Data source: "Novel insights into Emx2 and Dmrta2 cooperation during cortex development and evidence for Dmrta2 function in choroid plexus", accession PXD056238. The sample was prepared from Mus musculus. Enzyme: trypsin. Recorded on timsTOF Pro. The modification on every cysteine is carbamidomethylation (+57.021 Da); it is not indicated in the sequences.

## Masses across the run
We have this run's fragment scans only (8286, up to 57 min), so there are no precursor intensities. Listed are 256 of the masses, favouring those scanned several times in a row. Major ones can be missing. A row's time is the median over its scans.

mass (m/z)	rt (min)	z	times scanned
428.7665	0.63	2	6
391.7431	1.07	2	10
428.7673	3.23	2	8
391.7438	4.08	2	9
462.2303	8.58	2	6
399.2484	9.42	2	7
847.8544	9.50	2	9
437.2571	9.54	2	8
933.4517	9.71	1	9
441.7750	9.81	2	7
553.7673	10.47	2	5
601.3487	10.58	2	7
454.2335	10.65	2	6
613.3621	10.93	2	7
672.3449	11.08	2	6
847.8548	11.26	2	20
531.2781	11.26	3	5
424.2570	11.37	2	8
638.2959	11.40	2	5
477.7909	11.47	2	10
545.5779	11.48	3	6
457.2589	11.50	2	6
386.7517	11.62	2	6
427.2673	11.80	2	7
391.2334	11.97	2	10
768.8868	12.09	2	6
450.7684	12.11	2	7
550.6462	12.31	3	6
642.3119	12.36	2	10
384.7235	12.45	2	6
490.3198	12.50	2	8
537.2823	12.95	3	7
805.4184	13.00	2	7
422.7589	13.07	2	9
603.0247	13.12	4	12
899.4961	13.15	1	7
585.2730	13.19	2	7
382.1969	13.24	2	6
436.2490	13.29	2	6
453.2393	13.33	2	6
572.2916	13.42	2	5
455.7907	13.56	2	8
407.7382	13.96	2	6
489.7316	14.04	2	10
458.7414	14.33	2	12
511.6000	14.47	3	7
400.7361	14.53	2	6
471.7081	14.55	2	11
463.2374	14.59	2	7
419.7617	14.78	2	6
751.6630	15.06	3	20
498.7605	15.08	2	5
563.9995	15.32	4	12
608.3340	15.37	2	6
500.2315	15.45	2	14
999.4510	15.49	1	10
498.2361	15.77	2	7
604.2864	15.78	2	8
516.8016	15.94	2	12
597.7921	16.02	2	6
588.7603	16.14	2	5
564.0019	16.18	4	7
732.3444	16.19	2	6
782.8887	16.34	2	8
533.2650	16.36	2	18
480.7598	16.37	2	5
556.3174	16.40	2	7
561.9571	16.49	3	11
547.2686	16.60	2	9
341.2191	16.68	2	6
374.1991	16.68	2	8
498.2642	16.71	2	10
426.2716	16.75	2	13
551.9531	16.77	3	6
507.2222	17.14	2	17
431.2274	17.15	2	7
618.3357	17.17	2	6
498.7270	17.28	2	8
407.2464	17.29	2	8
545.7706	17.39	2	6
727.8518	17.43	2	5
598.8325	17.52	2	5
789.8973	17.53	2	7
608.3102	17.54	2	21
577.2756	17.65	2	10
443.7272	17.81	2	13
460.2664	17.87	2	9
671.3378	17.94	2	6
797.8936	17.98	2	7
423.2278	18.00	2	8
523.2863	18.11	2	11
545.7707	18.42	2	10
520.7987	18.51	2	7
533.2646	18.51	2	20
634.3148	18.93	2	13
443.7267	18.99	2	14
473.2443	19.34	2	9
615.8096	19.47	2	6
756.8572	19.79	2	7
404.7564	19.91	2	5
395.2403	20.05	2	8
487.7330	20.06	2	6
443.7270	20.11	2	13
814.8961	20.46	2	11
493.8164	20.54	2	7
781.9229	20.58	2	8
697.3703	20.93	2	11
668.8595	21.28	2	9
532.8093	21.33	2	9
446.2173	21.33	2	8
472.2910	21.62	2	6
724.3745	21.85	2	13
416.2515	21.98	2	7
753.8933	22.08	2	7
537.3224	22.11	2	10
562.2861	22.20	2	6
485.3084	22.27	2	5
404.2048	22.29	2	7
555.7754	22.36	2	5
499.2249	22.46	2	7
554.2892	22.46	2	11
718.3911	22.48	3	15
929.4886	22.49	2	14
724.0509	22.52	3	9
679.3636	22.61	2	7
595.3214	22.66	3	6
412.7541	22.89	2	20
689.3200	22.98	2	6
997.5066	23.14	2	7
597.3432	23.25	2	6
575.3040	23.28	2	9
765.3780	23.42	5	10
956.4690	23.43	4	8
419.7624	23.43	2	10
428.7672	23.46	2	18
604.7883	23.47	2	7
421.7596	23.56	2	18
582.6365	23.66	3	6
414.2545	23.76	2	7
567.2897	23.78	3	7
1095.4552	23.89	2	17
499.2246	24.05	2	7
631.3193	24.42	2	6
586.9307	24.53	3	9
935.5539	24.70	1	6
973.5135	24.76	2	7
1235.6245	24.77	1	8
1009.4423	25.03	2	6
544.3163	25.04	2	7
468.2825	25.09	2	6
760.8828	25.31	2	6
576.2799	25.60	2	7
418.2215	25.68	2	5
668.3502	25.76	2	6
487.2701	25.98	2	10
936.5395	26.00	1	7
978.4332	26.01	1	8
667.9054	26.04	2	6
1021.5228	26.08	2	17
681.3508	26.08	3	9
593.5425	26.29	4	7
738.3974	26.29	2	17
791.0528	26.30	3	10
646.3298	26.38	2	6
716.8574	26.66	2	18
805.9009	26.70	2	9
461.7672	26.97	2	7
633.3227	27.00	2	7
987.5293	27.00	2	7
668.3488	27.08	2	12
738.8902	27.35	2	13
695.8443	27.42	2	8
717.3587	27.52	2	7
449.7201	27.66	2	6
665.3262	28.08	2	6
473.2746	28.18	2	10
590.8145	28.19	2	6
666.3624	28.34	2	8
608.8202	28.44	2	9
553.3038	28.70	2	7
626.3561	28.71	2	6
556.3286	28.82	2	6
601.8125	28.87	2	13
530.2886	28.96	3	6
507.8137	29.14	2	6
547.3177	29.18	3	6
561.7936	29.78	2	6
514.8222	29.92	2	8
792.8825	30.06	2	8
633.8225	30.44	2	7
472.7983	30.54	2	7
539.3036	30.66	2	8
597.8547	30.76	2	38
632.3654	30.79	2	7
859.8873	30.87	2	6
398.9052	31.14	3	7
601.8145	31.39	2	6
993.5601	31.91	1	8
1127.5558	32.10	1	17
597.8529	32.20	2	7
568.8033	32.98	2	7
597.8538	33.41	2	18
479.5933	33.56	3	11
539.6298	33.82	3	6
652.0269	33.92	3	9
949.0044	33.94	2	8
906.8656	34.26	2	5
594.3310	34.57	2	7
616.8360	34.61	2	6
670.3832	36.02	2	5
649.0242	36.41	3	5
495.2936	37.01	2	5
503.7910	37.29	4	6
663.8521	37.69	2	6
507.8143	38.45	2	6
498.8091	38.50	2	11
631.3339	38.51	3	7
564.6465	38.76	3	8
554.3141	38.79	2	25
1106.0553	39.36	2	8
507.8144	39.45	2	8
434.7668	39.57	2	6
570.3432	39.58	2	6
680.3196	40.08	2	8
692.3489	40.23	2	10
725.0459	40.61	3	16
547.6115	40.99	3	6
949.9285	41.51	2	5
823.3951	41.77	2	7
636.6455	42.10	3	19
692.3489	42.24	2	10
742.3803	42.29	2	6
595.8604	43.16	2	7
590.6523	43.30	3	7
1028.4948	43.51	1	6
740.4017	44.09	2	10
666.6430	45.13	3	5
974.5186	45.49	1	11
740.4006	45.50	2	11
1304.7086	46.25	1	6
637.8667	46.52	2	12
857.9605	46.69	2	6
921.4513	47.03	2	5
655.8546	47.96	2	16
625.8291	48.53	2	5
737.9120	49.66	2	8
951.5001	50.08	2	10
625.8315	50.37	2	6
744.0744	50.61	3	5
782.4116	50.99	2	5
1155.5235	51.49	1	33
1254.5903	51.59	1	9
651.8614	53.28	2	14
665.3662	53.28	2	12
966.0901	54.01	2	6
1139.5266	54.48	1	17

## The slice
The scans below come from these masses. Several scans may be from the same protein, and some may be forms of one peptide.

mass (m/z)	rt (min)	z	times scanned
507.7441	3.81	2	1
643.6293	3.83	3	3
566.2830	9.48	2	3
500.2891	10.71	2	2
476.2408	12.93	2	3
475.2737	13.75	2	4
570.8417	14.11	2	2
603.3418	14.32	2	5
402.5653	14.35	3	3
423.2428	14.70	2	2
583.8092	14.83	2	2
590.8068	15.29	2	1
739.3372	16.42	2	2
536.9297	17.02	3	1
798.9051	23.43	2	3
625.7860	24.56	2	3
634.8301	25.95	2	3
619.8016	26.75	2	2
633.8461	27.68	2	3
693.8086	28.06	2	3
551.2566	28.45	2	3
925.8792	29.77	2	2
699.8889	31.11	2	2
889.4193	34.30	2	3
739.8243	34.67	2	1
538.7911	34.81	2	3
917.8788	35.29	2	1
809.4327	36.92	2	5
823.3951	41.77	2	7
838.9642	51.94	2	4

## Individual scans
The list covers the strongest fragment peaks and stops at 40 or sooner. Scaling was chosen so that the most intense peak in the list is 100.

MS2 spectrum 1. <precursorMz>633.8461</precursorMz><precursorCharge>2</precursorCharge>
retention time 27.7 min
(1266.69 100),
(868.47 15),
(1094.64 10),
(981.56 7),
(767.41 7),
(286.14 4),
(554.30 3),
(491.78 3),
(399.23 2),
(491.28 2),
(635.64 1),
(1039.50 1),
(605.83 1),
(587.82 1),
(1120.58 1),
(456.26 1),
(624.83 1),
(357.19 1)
Fragment assignments: 554.30 [y4], 767.41 [y6], 868.47 [y7], 981.56 [y8], 491.28 [y8(2+)], 1094.64 [y9], 286.14 [b3], 399.23 [b4], 357.19 [b7(2+)], 1120.58 [b10], 624.83 [precursor-18(2+)], 1266.69 [precursor]
Top candidate: GDILTGRPFYK
Probability: 99%
Could also be: -

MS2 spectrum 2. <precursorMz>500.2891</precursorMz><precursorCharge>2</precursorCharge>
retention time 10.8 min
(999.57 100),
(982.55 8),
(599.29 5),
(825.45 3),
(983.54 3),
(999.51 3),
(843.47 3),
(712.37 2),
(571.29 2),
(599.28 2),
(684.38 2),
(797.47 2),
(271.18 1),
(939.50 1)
Fragment assignments: 843.47 [y7], 599.29 [b5], 712.37 [b6], 825.45 [b7], 271.18 [y2-17], 571.29 [a5], 684.38 [a6], 797.47 [a7], 999.57 [precursor]
Top candidate: RGQQEILR
Probability: 90%
Could also be: -

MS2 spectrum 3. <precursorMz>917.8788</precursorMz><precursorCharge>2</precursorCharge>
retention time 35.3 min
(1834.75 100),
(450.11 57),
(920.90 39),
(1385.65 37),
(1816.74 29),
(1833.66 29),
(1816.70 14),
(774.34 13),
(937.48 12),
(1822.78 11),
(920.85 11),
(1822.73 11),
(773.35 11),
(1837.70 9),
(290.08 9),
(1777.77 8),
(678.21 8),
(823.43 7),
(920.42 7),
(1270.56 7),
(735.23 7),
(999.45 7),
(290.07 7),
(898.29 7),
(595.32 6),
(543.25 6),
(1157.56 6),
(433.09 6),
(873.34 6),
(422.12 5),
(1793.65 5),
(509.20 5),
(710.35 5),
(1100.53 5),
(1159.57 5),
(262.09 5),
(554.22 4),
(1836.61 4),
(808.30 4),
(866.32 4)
Fragment assignments: 595.32 [y5], 710.35 [y6], 823.43 [y7], 937.48 [y8], 1100.53 [y9], 1157.56 [y10], 1385.65 [y12], 773.35 [y13(2+)], 290.08 [b2], 450.11 [b3], 678.21 [b5], 735.23 [b6], 898.29 [b7], 262.09 [a2], 422.12 [a3], 1834.75 [precursor]
Top candidate: CECPMGYNLDYTGVR
Probability: 99%
Could also be: -

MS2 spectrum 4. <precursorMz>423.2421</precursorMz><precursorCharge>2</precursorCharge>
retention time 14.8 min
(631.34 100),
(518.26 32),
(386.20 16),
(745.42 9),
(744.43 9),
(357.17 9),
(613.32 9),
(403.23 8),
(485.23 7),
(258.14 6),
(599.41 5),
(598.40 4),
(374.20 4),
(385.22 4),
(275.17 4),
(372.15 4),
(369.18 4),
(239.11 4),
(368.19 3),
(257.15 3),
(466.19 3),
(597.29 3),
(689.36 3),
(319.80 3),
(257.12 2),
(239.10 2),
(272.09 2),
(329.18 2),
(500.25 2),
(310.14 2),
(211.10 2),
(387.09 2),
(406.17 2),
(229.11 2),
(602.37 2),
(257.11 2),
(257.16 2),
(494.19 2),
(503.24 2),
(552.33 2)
Fragment assignments: nothing assigned
Top candidate: none found

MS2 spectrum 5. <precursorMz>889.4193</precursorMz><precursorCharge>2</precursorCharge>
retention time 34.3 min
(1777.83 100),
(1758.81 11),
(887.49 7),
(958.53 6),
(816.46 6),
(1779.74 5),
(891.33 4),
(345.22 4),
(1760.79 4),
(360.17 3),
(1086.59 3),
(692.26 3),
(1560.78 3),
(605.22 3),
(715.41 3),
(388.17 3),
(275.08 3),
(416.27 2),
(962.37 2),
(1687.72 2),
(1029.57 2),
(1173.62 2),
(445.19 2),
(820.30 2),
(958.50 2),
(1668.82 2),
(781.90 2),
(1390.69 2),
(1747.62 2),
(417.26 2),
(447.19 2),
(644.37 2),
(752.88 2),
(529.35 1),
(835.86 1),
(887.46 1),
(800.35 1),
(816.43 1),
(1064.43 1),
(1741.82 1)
Fragment assignments: 345.22 [y3], 416.27 [y4], 529.35 [y5], 644.37 [y6], 715.41 [y7], 816.46 [y8], 887.49 [y9], 958.53 [y10], 1029.57 [y11], 1086.59 [y12], 1173.62 [y13], 1390.69 [y15], 1560.78 [y17], 275.08 [b3], 388.17 [b4], 445.19 [b5], 605.22 [b6], 692.26 [b7], 820.30 [b9], 891.33 [b10], 962.37 [b11], 360.17 [a4], 1777.83 [precursor]
Top candidate: CGGLGCSGAAATADLALGR
Probability: 99%
Could also be: -

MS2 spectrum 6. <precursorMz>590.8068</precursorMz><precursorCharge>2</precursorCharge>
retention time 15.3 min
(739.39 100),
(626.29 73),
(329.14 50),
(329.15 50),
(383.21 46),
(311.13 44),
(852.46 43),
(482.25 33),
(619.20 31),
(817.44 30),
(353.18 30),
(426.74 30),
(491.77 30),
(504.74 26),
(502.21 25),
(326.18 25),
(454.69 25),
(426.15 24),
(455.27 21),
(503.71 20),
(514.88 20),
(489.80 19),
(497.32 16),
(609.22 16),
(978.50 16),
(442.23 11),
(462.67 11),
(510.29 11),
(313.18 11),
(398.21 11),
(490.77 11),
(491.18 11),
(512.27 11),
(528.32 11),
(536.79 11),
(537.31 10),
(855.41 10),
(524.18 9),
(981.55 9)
Fragment assignments: 383.21 [y3], 626.29 [y5], 739.39 [y6], 852.46 [y7], 426.74 [y7(2+)], 490.77 [y8(2+)], 329.15 [b3], 442.23 [b4], 482.25 [y8-17(2+)], 311.13 [b3-18], 537.31 [b5-18]
Top candidate: AEQLLQDAHR
Probability: 99%
Could also be: -

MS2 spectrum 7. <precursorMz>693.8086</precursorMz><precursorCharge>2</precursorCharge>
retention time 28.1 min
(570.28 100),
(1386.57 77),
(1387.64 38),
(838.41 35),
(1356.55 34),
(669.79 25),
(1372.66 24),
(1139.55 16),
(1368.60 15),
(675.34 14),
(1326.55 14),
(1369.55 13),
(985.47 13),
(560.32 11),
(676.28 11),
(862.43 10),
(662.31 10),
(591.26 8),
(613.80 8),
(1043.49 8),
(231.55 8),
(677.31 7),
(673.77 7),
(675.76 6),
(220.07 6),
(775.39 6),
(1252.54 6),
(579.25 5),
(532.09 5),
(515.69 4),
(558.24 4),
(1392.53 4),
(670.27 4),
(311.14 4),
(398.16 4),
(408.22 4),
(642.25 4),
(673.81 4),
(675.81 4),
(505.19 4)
Fragment assignments: 560.32 [y5], 675.34 [y6], 838.41 [y7], 985.47 [y8], 1139.55 [y10], 570.28 [y10(2+)], 613.80 [y11(2+)], 220.07 [a2]
Top candidate: CSPGFYDLQSGR
Probability: 99%
Could also be: -

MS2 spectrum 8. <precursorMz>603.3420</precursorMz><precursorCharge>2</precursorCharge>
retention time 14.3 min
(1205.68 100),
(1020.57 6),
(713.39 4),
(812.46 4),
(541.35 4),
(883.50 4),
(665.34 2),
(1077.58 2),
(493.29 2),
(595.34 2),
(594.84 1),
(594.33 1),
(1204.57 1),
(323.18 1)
Fragment assignments: 541.35 [y5], 713.39 [y7], 812.46 [y8], 883.50 [y9], 1020.57 [y10], 1077.58 [y11], 323.18 [b3], 493.29 [b5], 665.34 [b7], 594.33 [precursor-18(2+)], 1205.68 [precursor], 594.84 [precursor-18(2+)+i], 595.34 [precursor-18(2+)+2i]
Top candidate: KGHAVGDIPGVR
Probability: 99%
Could also be: -

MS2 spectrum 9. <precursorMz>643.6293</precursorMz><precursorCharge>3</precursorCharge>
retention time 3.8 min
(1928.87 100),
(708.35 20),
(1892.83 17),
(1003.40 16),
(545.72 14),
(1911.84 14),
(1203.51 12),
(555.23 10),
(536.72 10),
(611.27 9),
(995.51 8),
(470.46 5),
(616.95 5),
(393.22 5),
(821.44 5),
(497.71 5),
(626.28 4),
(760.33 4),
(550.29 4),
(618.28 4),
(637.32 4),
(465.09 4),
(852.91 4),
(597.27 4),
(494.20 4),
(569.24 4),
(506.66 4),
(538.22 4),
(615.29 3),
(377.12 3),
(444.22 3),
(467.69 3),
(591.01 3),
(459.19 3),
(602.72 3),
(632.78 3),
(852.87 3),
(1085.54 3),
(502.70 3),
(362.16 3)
Fragment assignments: 550.29 [y6], 637.32 [y7], 708.35 [y8], 821.44 [y9], 995.51 [y11], 852.91 [y18(2+)], 362.16 [b3], 760.33 [b7], 467.69 [b9(2+)], 611.27 [b12(2+)], 1003.40 [b10-18], 545.72 [b11-18(2+)], 1203.51 [b12-18]
Top candidate: SHHSHSSSSSSLASASTSGK
Probability: 90%
Could also be: -

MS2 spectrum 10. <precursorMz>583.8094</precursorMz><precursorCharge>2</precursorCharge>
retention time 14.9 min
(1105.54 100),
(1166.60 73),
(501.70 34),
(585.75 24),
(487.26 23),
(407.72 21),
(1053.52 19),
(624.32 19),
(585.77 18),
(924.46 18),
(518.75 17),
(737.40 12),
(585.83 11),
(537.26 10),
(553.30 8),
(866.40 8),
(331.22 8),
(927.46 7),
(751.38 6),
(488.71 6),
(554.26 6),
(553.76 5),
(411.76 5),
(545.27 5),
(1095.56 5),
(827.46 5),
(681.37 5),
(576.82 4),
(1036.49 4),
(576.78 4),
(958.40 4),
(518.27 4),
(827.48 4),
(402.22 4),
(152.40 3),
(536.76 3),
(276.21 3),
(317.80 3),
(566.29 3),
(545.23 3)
Fragment assignments: 487.26 [y4], 624.32 [y5], 737.40 [y6], 1053.52 [y9], 1036.49 [y9-17], 518.27 [y9-18(2+)], 518.75 [y9-17(2+)], 1166.60 [precursor]
Top candidate: IQGMLHPNTR
Probability: 90%
Could also be: -

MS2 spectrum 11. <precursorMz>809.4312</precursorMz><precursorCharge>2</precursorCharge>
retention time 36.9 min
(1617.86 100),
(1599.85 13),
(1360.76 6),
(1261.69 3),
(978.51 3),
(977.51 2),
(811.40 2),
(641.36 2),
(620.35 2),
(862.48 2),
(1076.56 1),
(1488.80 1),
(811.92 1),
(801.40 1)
Fragment assignments: 620.35 [y5], 862.48 [y7], 977.51 [y8], 1076.56 [y9], 1261.69 [y11], 1360.76 [y12], 1488.80 [y13], 641.36 [b6], 1617.86 [precursor], 978.51 [y8+i]
Top candidate: EQVGKVDEIFGQLR
Probability: 90%
Could also be: -

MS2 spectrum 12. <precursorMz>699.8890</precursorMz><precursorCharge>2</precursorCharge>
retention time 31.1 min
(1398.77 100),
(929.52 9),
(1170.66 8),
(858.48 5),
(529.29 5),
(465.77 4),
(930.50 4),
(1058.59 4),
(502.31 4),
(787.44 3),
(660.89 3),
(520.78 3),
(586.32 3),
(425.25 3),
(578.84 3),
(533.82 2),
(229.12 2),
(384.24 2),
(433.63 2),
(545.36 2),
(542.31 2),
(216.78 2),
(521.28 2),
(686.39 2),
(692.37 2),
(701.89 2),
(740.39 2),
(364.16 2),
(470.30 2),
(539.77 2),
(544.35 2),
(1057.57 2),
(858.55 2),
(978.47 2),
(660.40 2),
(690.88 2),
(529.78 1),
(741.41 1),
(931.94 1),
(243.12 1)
Fragment assignments: 544.35 [y4], 787.44 [y6], 858.48 [y7], 929.52 [y8], 1057.57 [y9], 529.29 [y9(2+)], 1170.66 [y10], 229.12 [b2], 740.39 [b7], 520.78 [y9-17(2+)], 690.88 [precursor-18(2+)], 1398.77 [precursor]
Top candidate: DLLQAAQDKLQR
Probability: 99%
Could also be: -

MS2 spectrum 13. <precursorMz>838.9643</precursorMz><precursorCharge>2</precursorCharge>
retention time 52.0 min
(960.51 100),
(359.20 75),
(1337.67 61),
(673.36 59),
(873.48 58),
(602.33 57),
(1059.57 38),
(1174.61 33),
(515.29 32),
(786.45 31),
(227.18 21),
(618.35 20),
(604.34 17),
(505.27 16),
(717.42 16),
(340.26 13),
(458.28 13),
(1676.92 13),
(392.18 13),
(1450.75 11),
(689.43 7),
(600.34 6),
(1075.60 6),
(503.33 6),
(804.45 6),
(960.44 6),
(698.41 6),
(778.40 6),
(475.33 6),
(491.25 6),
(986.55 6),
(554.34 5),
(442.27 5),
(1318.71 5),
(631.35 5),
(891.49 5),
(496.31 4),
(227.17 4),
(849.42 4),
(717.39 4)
Fragment assignments: 505.27 [y4], 618.35 [y5], 717.42 [y6], 804.45 [y7], 891.49 [y8], 673.36 [b7], 786.45 [b8], 873.48 [b9], 960.51 [b10], 1059.57 [b11], 600.34 [y5-18], 986.55 [y9-18], 1676.92 [precursor]
Top candidate: GTNVITSLSSVLRDSK
Probability: 90%
Could also be: -

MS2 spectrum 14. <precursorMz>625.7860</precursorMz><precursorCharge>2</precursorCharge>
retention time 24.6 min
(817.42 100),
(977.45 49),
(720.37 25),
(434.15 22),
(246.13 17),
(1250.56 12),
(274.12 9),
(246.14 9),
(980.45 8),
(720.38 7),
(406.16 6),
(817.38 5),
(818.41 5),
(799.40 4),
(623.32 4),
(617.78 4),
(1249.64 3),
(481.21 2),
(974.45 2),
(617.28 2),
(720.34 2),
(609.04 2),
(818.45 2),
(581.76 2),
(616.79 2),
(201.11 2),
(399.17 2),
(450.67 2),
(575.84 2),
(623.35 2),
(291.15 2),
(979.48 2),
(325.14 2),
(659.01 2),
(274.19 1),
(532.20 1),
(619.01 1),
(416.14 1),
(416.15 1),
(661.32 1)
Fragment assignments: 274.19 [y2], 623.32 [y5], 720.37 [y6], 817.42 [y7], 977.45 [y8], 274.12 [b2], 434.15 [b3], 799.40 [y7-18], 416.14 [b3-18], 246.13 [a2], 406.16 [a3], 616.79 [precursor-18(2+)], 617.28 [precursor-17(2+)], 1250.56 [precursor]
Top candidate: CICPPGYEVR
Probability: 99%
Could also be: -

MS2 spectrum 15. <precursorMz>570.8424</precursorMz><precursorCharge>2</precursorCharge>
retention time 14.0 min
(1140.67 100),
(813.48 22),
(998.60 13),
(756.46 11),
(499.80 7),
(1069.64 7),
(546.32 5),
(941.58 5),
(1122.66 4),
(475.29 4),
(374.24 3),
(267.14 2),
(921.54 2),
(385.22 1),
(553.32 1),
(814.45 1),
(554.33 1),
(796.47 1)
Fragment assignments: 374.24 [y4], 475.29 [y5], 546.32 [y6], 756.46 [y8], 813.48 [y9], 941.58 [y10], 998.60 [y11], 499.80 [y11(2+)], 1069.64 [y12], 385.22 [b5], 1140.67 [precursor]
Top candidate: AAGKGPLATGGIK
Probability: 99%
Could also be: -

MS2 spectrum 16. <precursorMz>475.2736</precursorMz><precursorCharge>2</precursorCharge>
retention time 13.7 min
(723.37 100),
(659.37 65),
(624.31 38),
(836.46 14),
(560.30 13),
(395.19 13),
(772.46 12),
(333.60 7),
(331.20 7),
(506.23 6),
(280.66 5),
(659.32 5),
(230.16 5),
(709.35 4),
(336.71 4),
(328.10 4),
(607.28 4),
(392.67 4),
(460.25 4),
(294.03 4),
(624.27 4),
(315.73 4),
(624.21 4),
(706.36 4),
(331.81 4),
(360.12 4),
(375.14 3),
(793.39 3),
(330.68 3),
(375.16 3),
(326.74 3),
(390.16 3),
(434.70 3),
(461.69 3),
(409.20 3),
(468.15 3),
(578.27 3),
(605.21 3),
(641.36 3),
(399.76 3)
Fragment assignments: nothing assigned
Top candidate: unidentified

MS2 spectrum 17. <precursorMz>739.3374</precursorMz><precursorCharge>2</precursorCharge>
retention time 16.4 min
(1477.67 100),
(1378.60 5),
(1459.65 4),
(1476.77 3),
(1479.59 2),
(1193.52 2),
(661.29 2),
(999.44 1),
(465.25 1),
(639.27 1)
Fragment assignments: 465.25 [y4], 999.44 [y9], 1193.52 [y11], 661.29 [y12(2+)], 1378.60 [y13], 639.27 [b6], 1477.67 [precursor]
Top candidate: VGQGHCVSGMGFNK
Probability: 90%
Could also be: -

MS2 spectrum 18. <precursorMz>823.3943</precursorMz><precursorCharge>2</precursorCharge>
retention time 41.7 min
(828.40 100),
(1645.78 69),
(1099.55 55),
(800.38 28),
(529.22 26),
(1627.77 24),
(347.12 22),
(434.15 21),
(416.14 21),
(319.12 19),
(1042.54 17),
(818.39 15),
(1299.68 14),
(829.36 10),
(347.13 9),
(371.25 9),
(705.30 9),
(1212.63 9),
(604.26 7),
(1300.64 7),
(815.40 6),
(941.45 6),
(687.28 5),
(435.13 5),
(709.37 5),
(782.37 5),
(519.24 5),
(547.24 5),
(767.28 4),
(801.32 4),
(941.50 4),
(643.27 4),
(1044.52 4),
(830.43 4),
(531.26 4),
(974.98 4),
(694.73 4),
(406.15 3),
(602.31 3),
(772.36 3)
Fragment assignments: 371.25 [y3], 531.26 [y4], 602.31 [y5], 828.40 [y7], 941.50 [y8], 1042.54 [y9], 1099.55 [y10], 1212.63 [y11], 1299.68 [y12], 347.12 [b2], 434.15 [b3], 547.24 [b4], 604.26 [b5], 705.30 [b6], 818.39 [b7], 416.14 [b3-18], 529.22 [b4-18], 687.28 [b6-18], 800.38 [b7-18], 319.12 [a2], 406.15 [a3], 519.24 [a4], 1645.78 [precursor]
Top candidate: CWSIGTIPEACPVR
Probability: 99%
Could also be: -

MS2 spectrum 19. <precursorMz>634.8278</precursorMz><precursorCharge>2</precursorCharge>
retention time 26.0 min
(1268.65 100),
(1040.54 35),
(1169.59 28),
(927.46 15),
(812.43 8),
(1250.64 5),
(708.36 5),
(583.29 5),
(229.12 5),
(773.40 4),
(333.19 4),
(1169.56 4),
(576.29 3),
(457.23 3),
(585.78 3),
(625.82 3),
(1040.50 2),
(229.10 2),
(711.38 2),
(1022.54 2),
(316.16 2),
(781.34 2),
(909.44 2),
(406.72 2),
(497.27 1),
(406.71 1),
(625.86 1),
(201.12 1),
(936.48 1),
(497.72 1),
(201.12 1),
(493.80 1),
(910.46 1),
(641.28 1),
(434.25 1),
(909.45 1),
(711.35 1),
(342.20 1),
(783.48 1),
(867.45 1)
Fragment assignments: 333.19 [y2], 583.29 [y4], 711.38 [y5], 812.43 [y6], 406.72 [y6(2+)], 927.46 [y7], 1040.54 [y8], 1169.59 [y9], 229.12 [b2], 342.20 [b3], 457.23 [b4], 773.40 [b7], 936.48 [b8], 316.16 [y2-17], 909.45 [y7-18], 1022.54 [y8-18], 576.29 [y9-18(2+)], 201.12 [a2], 625.82 [precursor-18(2+)], 1268.65 [precursor], 910.46 [y7-18+i]
Top candidate: VELDTKSYWK
Probability: 99%
Could also be: -

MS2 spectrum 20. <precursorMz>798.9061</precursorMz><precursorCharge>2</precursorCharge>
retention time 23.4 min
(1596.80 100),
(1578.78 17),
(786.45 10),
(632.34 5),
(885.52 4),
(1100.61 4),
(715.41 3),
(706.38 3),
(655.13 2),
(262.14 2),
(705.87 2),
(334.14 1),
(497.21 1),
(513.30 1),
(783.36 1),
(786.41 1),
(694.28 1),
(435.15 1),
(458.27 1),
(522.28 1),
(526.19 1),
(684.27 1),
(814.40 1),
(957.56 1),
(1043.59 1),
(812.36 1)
Fragment assignments: 262.14 [y2], 458.27 [y4], 715.41 [y6], 786.45 [y7], 885.52 [y8], 1043.59 [y10], 1100.61 [y11], 632.34 [y12(2+)], 705.87 [y13(2+)], 334.14 [b3], 497.21 [b4], 513.30 [y10-18(2+)], 694.28 [b7-18], 1596.80 [precursor], 706.38 [y13(2+)+i]
Top candidate: EGFYGSAVATRPVDK
Probability: 99%
Could also be: -

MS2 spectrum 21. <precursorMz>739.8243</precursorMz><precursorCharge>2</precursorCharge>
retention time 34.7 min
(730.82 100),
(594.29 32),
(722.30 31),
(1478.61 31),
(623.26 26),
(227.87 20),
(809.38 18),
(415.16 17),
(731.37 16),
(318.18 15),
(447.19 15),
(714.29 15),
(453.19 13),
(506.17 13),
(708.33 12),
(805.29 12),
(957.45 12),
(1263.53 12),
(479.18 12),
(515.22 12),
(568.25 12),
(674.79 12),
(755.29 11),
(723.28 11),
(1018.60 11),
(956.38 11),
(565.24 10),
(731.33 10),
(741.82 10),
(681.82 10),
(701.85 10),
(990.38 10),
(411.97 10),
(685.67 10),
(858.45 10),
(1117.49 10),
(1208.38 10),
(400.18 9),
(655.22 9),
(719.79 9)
Fragment assignments: 318.18 [y3], 594.29 [y5], 708.33 [y6], 809.38 [y7], 1263.53 [y10], 623.26 [y10-18(2+)], 506.17 [b4-17], 730.82 [precursor-18(2+)]
Top candidate: QSFCFTNFENGK
Probability: 90%
Could also be: -

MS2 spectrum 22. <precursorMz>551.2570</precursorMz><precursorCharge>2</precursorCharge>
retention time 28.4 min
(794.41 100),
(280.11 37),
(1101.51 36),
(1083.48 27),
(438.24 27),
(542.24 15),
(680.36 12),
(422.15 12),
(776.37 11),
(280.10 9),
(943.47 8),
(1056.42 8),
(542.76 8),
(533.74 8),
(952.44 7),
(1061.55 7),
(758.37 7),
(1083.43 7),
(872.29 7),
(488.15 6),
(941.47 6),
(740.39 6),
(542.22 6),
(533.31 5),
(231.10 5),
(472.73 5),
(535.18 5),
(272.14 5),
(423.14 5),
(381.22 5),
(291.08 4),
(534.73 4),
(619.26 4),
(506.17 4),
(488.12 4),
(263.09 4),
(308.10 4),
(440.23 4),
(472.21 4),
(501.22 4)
Fragment assignments: 381.22 [y3], 438.24 [y4], 680.36 [y6], 794.41 [y7], 941.47 [y8], 308.10 [b2], 422.15 [b3], 533.31 [y5-18], 280.11 [a2], 542.24 [precursor-18(2+)], 1101.51 [precursor]
Top candidate: CFNEIGSFK
Probability: 99%
Could also be: -

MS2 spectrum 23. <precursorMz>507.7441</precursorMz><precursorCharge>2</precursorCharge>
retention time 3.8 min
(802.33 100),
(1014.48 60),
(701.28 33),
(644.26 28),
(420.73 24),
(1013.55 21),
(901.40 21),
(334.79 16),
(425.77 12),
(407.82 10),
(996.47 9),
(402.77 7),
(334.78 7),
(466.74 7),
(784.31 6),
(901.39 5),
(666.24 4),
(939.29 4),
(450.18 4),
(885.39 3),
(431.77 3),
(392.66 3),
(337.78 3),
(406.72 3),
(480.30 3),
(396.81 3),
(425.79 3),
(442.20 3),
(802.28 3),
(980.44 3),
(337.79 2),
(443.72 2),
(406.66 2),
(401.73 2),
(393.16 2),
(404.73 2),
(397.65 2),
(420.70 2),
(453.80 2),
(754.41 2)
Fragment assignments: 450.18 [y3], 644.26 [y5], 701.28 [y6], 802.33 [y7], 901.40 [y8], 784.31 [y7-18], 392.66 [y7-18(2+)], 393.16 [y7-17(2+)], 442.20 [y8-18(2+)], 1014.48 [precursor]
Top candidate: LVTGHGCDR
Probability: 99%
Could also be: -

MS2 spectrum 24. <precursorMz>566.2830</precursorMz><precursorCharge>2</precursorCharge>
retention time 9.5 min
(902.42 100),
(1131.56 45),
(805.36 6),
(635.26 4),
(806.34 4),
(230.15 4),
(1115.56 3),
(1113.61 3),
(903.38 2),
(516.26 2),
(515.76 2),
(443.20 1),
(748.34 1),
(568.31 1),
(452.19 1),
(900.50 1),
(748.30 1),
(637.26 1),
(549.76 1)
Fragment assignments: 635.26 [y5], 748.34 [y6], 805.36 [y7], 902.42 [y8], 515.76 [y9(2+)], 230.15 [b2], 1131.56 [precursor]
Top candidate: TKPGICENGR
Probability: 99%
Could also be: -

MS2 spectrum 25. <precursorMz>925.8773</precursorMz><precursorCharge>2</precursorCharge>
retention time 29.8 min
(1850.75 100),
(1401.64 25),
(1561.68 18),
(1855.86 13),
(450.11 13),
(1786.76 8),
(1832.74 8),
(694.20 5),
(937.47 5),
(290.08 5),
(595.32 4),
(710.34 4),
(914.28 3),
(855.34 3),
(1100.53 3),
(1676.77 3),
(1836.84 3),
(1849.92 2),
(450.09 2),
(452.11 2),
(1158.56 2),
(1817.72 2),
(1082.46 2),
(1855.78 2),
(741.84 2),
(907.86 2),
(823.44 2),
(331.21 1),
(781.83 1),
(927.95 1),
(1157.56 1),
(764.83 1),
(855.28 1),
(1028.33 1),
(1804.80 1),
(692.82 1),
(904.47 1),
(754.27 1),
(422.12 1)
Against scan 3, this peptide measures about 16.00 Da heavier. Shared peaks include that scan's b2, b3, y5, y6, y7, y8, y9 and y10. Shifted by that mass: scan 3's b5 to 694.20, b7 to 914.28, y12 to 1401.64.
Fragment assignments: 331.21 [y3], 595.32 [y5], 710.34 [y6], 823.44 [y7], 937.47 [y8], 1100.53 [y9], 1157.56 [y10], 1401.64 [y12], 1561.68 [y13], 290.08 [b2], 450.11 [b3], 694.20 [b5], 914.28 [b7], 1028.33 [b8], 692.82 [y12-17(2+)], 422.12 [a3], 1850.75 [precursor], 1158.56 [y10+i]
Top candidate: CECPM(+15.99)GYNLDYTGVR
Probability: 98%
Could also be: -

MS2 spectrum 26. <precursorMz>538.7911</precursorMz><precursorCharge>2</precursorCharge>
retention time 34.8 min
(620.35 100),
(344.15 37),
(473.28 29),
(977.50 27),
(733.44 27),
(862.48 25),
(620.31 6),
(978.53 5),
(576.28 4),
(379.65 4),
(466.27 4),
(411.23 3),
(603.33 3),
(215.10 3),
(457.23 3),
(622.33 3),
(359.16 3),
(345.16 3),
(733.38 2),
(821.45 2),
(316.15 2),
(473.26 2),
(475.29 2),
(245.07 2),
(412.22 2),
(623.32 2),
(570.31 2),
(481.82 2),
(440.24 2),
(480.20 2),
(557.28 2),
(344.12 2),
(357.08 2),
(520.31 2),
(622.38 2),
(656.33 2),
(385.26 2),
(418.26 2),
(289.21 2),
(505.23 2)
Compared with scan 11, this peptide measures about 541.28 Da lighter. Recurring here: scan 11's y5, y7 and y8.
Fragment assignments: 473.28 [y4], 620.35 [y5], 733.44 [y6], 862.48 [y7], 977.50 [y8], 215.10 [b2], 344.15 [b3], 457.23 [b4], 603.33 [y5-17], 316.15 [a3], 505.23 [internal DEIF]
Top candidate: VDEIFGQLR
Probability: 99%
Could also be: -

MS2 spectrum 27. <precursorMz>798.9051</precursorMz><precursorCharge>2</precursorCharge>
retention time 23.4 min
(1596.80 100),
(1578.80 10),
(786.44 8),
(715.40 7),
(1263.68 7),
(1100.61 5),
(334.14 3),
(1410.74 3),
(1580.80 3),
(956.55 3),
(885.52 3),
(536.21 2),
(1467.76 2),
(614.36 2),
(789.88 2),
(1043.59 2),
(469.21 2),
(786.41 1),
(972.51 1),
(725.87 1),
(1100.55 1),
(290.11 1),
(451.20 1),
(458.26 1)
The same precursor as scan 20 and at about the same time. The peaks in common include scan 20's b3, y4, y6, y7, y8, y10 and y11.
Fragment assignments: 458.26 [y4], 614.36 [y5], 715.40 [y6], 786.44 [y7], 885.52 [y8], 956.55 [y9], 1043.59 [y10], 1100.61 [y11], 1263.68 [y12], 1410.74 [y13], 1467.76 [y14], 334.14 [b3], 725.87 [y14-17(2+)], 536.21 [b5-18], 1596.80 [precursor]
Top candidate: EGFYGSAVATRPVDK
Probability: 99%
Could also be: -

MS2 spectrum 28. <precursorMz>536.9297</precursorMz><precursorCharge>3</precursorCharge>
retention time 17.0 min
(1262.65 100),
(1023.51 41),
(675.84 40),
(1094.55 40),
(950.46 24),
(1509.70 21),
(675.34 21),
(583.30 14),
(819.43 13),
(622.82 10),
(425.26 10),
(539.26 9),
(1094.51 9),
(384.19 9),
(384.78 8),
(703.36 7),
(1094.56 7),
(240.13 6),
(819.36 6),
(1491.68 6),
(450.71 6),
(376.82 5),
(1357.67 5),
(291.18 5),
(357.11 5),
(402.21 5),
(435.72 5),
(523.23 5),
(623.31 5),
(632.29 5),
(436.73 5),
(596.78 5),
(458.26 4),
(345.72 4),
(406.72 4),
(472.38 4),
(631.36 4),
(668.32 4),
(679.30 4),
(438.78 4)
Fragment assignments: 425.26 [y3], 819.43 [y6], 1023.51 [y8], 1094.55 [y9], 583.30 [y10(2+)], 1262.65 [y11], 675.34 [y12(2+)], 1509.70 [y13], 539.26 [y9-17(2+)], 622.82 [y11-18(2+)], 623.31 [y11-17(2+)], 1491.68 [y13-18]
Top candidate: VCSPAAGFQEHHIR
Probability: 99%
Could also be: -

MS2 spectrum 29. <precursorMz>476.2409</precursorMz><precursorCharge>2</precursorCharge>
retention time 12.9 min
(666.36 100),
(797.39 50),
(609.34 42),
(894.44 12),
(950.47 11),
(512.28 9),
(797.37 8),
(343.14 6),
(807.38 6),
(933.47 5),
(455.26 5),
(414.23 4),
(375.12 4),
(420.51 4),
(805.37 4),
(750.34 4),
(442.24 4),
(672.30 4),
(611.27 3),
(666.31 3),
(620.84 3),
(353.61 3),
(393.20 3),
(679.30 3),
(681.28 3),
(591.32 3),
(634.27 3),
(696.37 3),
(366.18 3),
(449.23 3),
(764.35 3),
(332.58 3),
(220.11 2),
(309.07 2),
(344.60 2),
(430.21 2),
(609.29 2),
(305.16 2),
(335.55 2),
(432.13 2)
Fragment assignments: nothing assigned
Top candidate: no peptide assigned

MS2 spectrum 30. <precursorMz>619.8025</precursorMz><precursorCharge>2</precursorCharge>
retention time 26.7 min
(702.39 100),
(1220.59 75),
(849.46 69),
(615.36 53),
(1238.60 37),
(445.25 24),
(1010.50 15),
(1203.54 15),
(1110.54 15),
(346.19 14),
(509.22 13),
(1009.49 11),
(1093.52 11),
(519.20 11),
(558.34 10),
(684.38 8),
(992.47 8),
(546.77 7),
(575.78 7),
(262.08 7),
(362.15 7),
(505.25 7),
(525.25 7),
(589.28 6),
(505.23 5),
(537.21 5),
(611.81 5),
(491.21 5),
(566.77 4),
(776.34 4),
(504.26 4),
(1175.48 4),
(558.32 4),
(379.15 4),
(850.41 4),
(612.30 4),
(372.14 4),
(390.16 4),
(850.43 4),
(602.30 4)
Fragment assignments: 346.19 [y3], 445.25 [y4], 558.34 [y5], 615.36 [y6], 702.39 [y7], 849.46 [y8], 1009.49 [y9], 505.25 [y9(2+)], 1110.54 [y10], 537.21 [b5], 684.38 [y7-18], 992.47 [y9-17], 1093.52 [y10-17], 546.77 [y10-18(2+)], 372.14 [b4-18], 519.20 [b5-18], 776.34 [b8-18], 509.22 [a5], 1238.60 [precursor]
Top candidate: AGTCFSGLVNGR
Probability: 99%
Could also be: -

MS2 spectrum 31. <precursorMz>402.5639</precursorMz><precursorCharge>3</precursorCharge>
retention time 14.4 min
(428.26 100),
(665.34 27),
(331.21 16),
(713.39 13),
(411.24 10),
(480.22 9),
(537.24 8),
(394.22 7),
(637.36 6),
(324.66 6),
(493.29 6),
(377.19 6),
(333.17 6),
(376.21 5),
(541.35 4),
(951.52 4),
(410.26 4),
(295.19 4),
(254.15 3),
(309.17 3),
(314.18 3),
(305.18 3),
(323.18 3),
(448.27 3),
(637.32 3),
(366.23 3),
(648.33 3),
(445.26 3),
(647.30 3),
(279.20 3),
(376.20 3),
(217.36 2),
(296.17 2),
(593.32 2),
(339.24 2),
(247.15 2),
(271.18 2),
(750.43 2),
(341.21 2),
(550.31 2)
The same neutral mass as scan 8, in a different charge state and at about the same time. Recurring here: scan 8's b3, b5, b7, y5 and y7.
Fragment assignments: 331.21 [y3], 428.26 [y4], 541.35 [y5], 271.18 [y5(2+)], 713.39 [y7], 323.18 [b3], 394.22 [b4], 493.29 [b5], 247.15 [b5(2+)], 550.31 [b6], 665.34 [b7], 333.17 [b7(2+)], 314.18 [y3-17], 411.24 [y4-17], 305.18 [b3-18], 376.21 [b4-18], 377.19 [b4-17], 324.66 [b7-17(2+)], 295.19 [a3], 254.15 [internal PGV]
Top candidate: KGHAVGDIPGVR
Probability: 99%
Could also be: -

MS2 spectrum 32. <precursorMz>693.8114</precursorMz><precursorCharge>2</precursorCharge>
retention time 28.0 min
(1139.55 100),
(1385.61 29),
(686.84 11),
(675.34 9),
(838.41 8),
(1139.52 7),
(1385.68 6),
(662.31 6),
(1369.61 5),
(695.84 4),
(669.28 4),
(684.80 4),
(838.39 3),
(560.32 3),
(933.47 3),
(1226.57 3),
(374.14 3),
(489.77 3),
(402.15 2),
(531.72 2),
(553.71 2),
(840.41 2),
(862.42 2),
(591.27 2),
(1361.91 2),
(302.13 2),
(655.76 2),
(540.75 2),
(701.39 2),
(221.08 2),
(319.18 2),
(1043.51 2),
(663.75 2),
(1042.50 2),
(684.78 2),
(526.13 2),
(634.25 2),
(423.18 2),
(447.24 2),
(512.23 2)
The same precursor as scan 7 and at about the same time. Recurring here: that scan's y5, y6, y7 and y10.
Fragment assignments: 319.18 [y3], 560.32 [y5], 675.34 [y6], 838.41 [y7], 1042.50 [y9], 1139.55 [y10], 1226.57 [y11], 402.15 [b4], 684.80 [precursor-18(2+)], 1043.51 [y9+i]
Top candidate: CSPGFYDLQSGR
Probability: 99%
Could also be: -

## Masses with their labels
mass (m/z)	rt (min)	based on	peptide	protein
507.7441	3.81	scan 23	LVTGHGCDR	Lamb2
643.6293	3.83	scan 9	SHHSHSSSSSSLASASTSGK	Med1
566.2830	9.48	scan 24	TKPGICENGR	Fbn2 (or a close relative)
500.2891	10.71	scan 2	RGQQEILR	Fbn2
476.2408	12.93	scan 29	unassigned	-
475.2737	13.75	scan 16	unassigned	-
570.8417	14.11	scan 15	AAGKGPLATGGIK	Tma7
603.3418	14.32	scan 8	KGHAVGDIPGVR	Rps23
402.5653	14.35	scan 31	KGHAVGDIPGVR	Rps23
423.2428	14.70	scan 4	unassigned	-
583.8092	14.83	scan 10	IQGMLHPNTR	Lamb2
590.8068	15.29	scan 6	AEQLLQDAHR	Lamb2
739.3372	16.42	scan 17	VGQGHCVSGMGFNK	Fbn2
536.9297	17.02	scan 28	VCSPAAGFQEHHIR	Lamc3
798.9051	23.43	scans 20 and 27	EGFYGSAVATRPVDK	Lamc3
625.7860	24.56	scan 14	CICPPGYEVR	Fbn2
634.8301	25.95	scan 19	VELDTKSYWK	TTR of Bos taurus, a contaminant
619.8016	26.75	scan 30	AGTCFSGLVNGR	Fbn2
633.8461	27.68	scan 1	GDILTGRPFYK	Fbn2
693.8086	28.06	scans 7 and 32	CSPGFYDLQSGR	Lamc3
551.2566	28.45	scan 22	CFNEIGSFK	Fbn2
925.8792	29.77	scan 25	CECPM(+15.99)GYNLDYTGVR	Fbn2
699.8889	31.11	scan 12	DLLQAAQDKLQR	Lamb2
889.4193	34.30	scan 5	CGGLGCSGAAATADLALGR	Lamb2
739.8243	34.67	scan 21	QSFCFTNFENGK	Fbn2
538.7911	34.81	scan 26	VDEIFGQLR	Gar1
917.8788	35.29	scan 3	CECPMGYNLDYTGVR	Fbn2
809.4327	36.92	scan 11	EQVGKVDEIFGQLR	Gar1
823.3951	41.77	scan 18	CWSIGTIPEACPVR	Fbn2
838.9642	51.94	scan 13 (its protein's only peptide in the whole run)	GTNVITSLSSVLRDSK	Cyp2c50 (rests on one peptide)

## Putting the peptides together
- Scans 1, 2, 3, 14, 17, 18, 21, 22, 24, 25 and 30: 10 peptides of Fibrillin-2 (Fbn2, Q61555). These scans cover residues 77-84, 363-374, 395-408, 1055-1065, 1983-1991, 2034-2043, 2094-2105, 2189-2203, 2337-2346 and 2721-2734 of its 2907 residues. 1 of the peptides could also come from a close relative.
- Scans 5, 6, 10, 12 and 23: 5 peptides of Laminin subunit beta-2 (Lamb2, Q61292). These scans cover residues 499-507, 667-676, 1438-1456, 1584-1593 and 1741-1752 of its 1799 residues.
- Scans 7, 20, 27, 28 and 32: 3 peptides of Laminin subunit gamma-3 (Lamc3, Q9R0B6). These scans cover residues 497-510, 860-874 and 912-923 of its 1581 residues.
- Scans 11 and 26: 2 peptides of H/ACA ribonucleoprotein complex subunit 1 (Gar1, Q9CY66). These scans cover residues 119-132 of its 231 residues.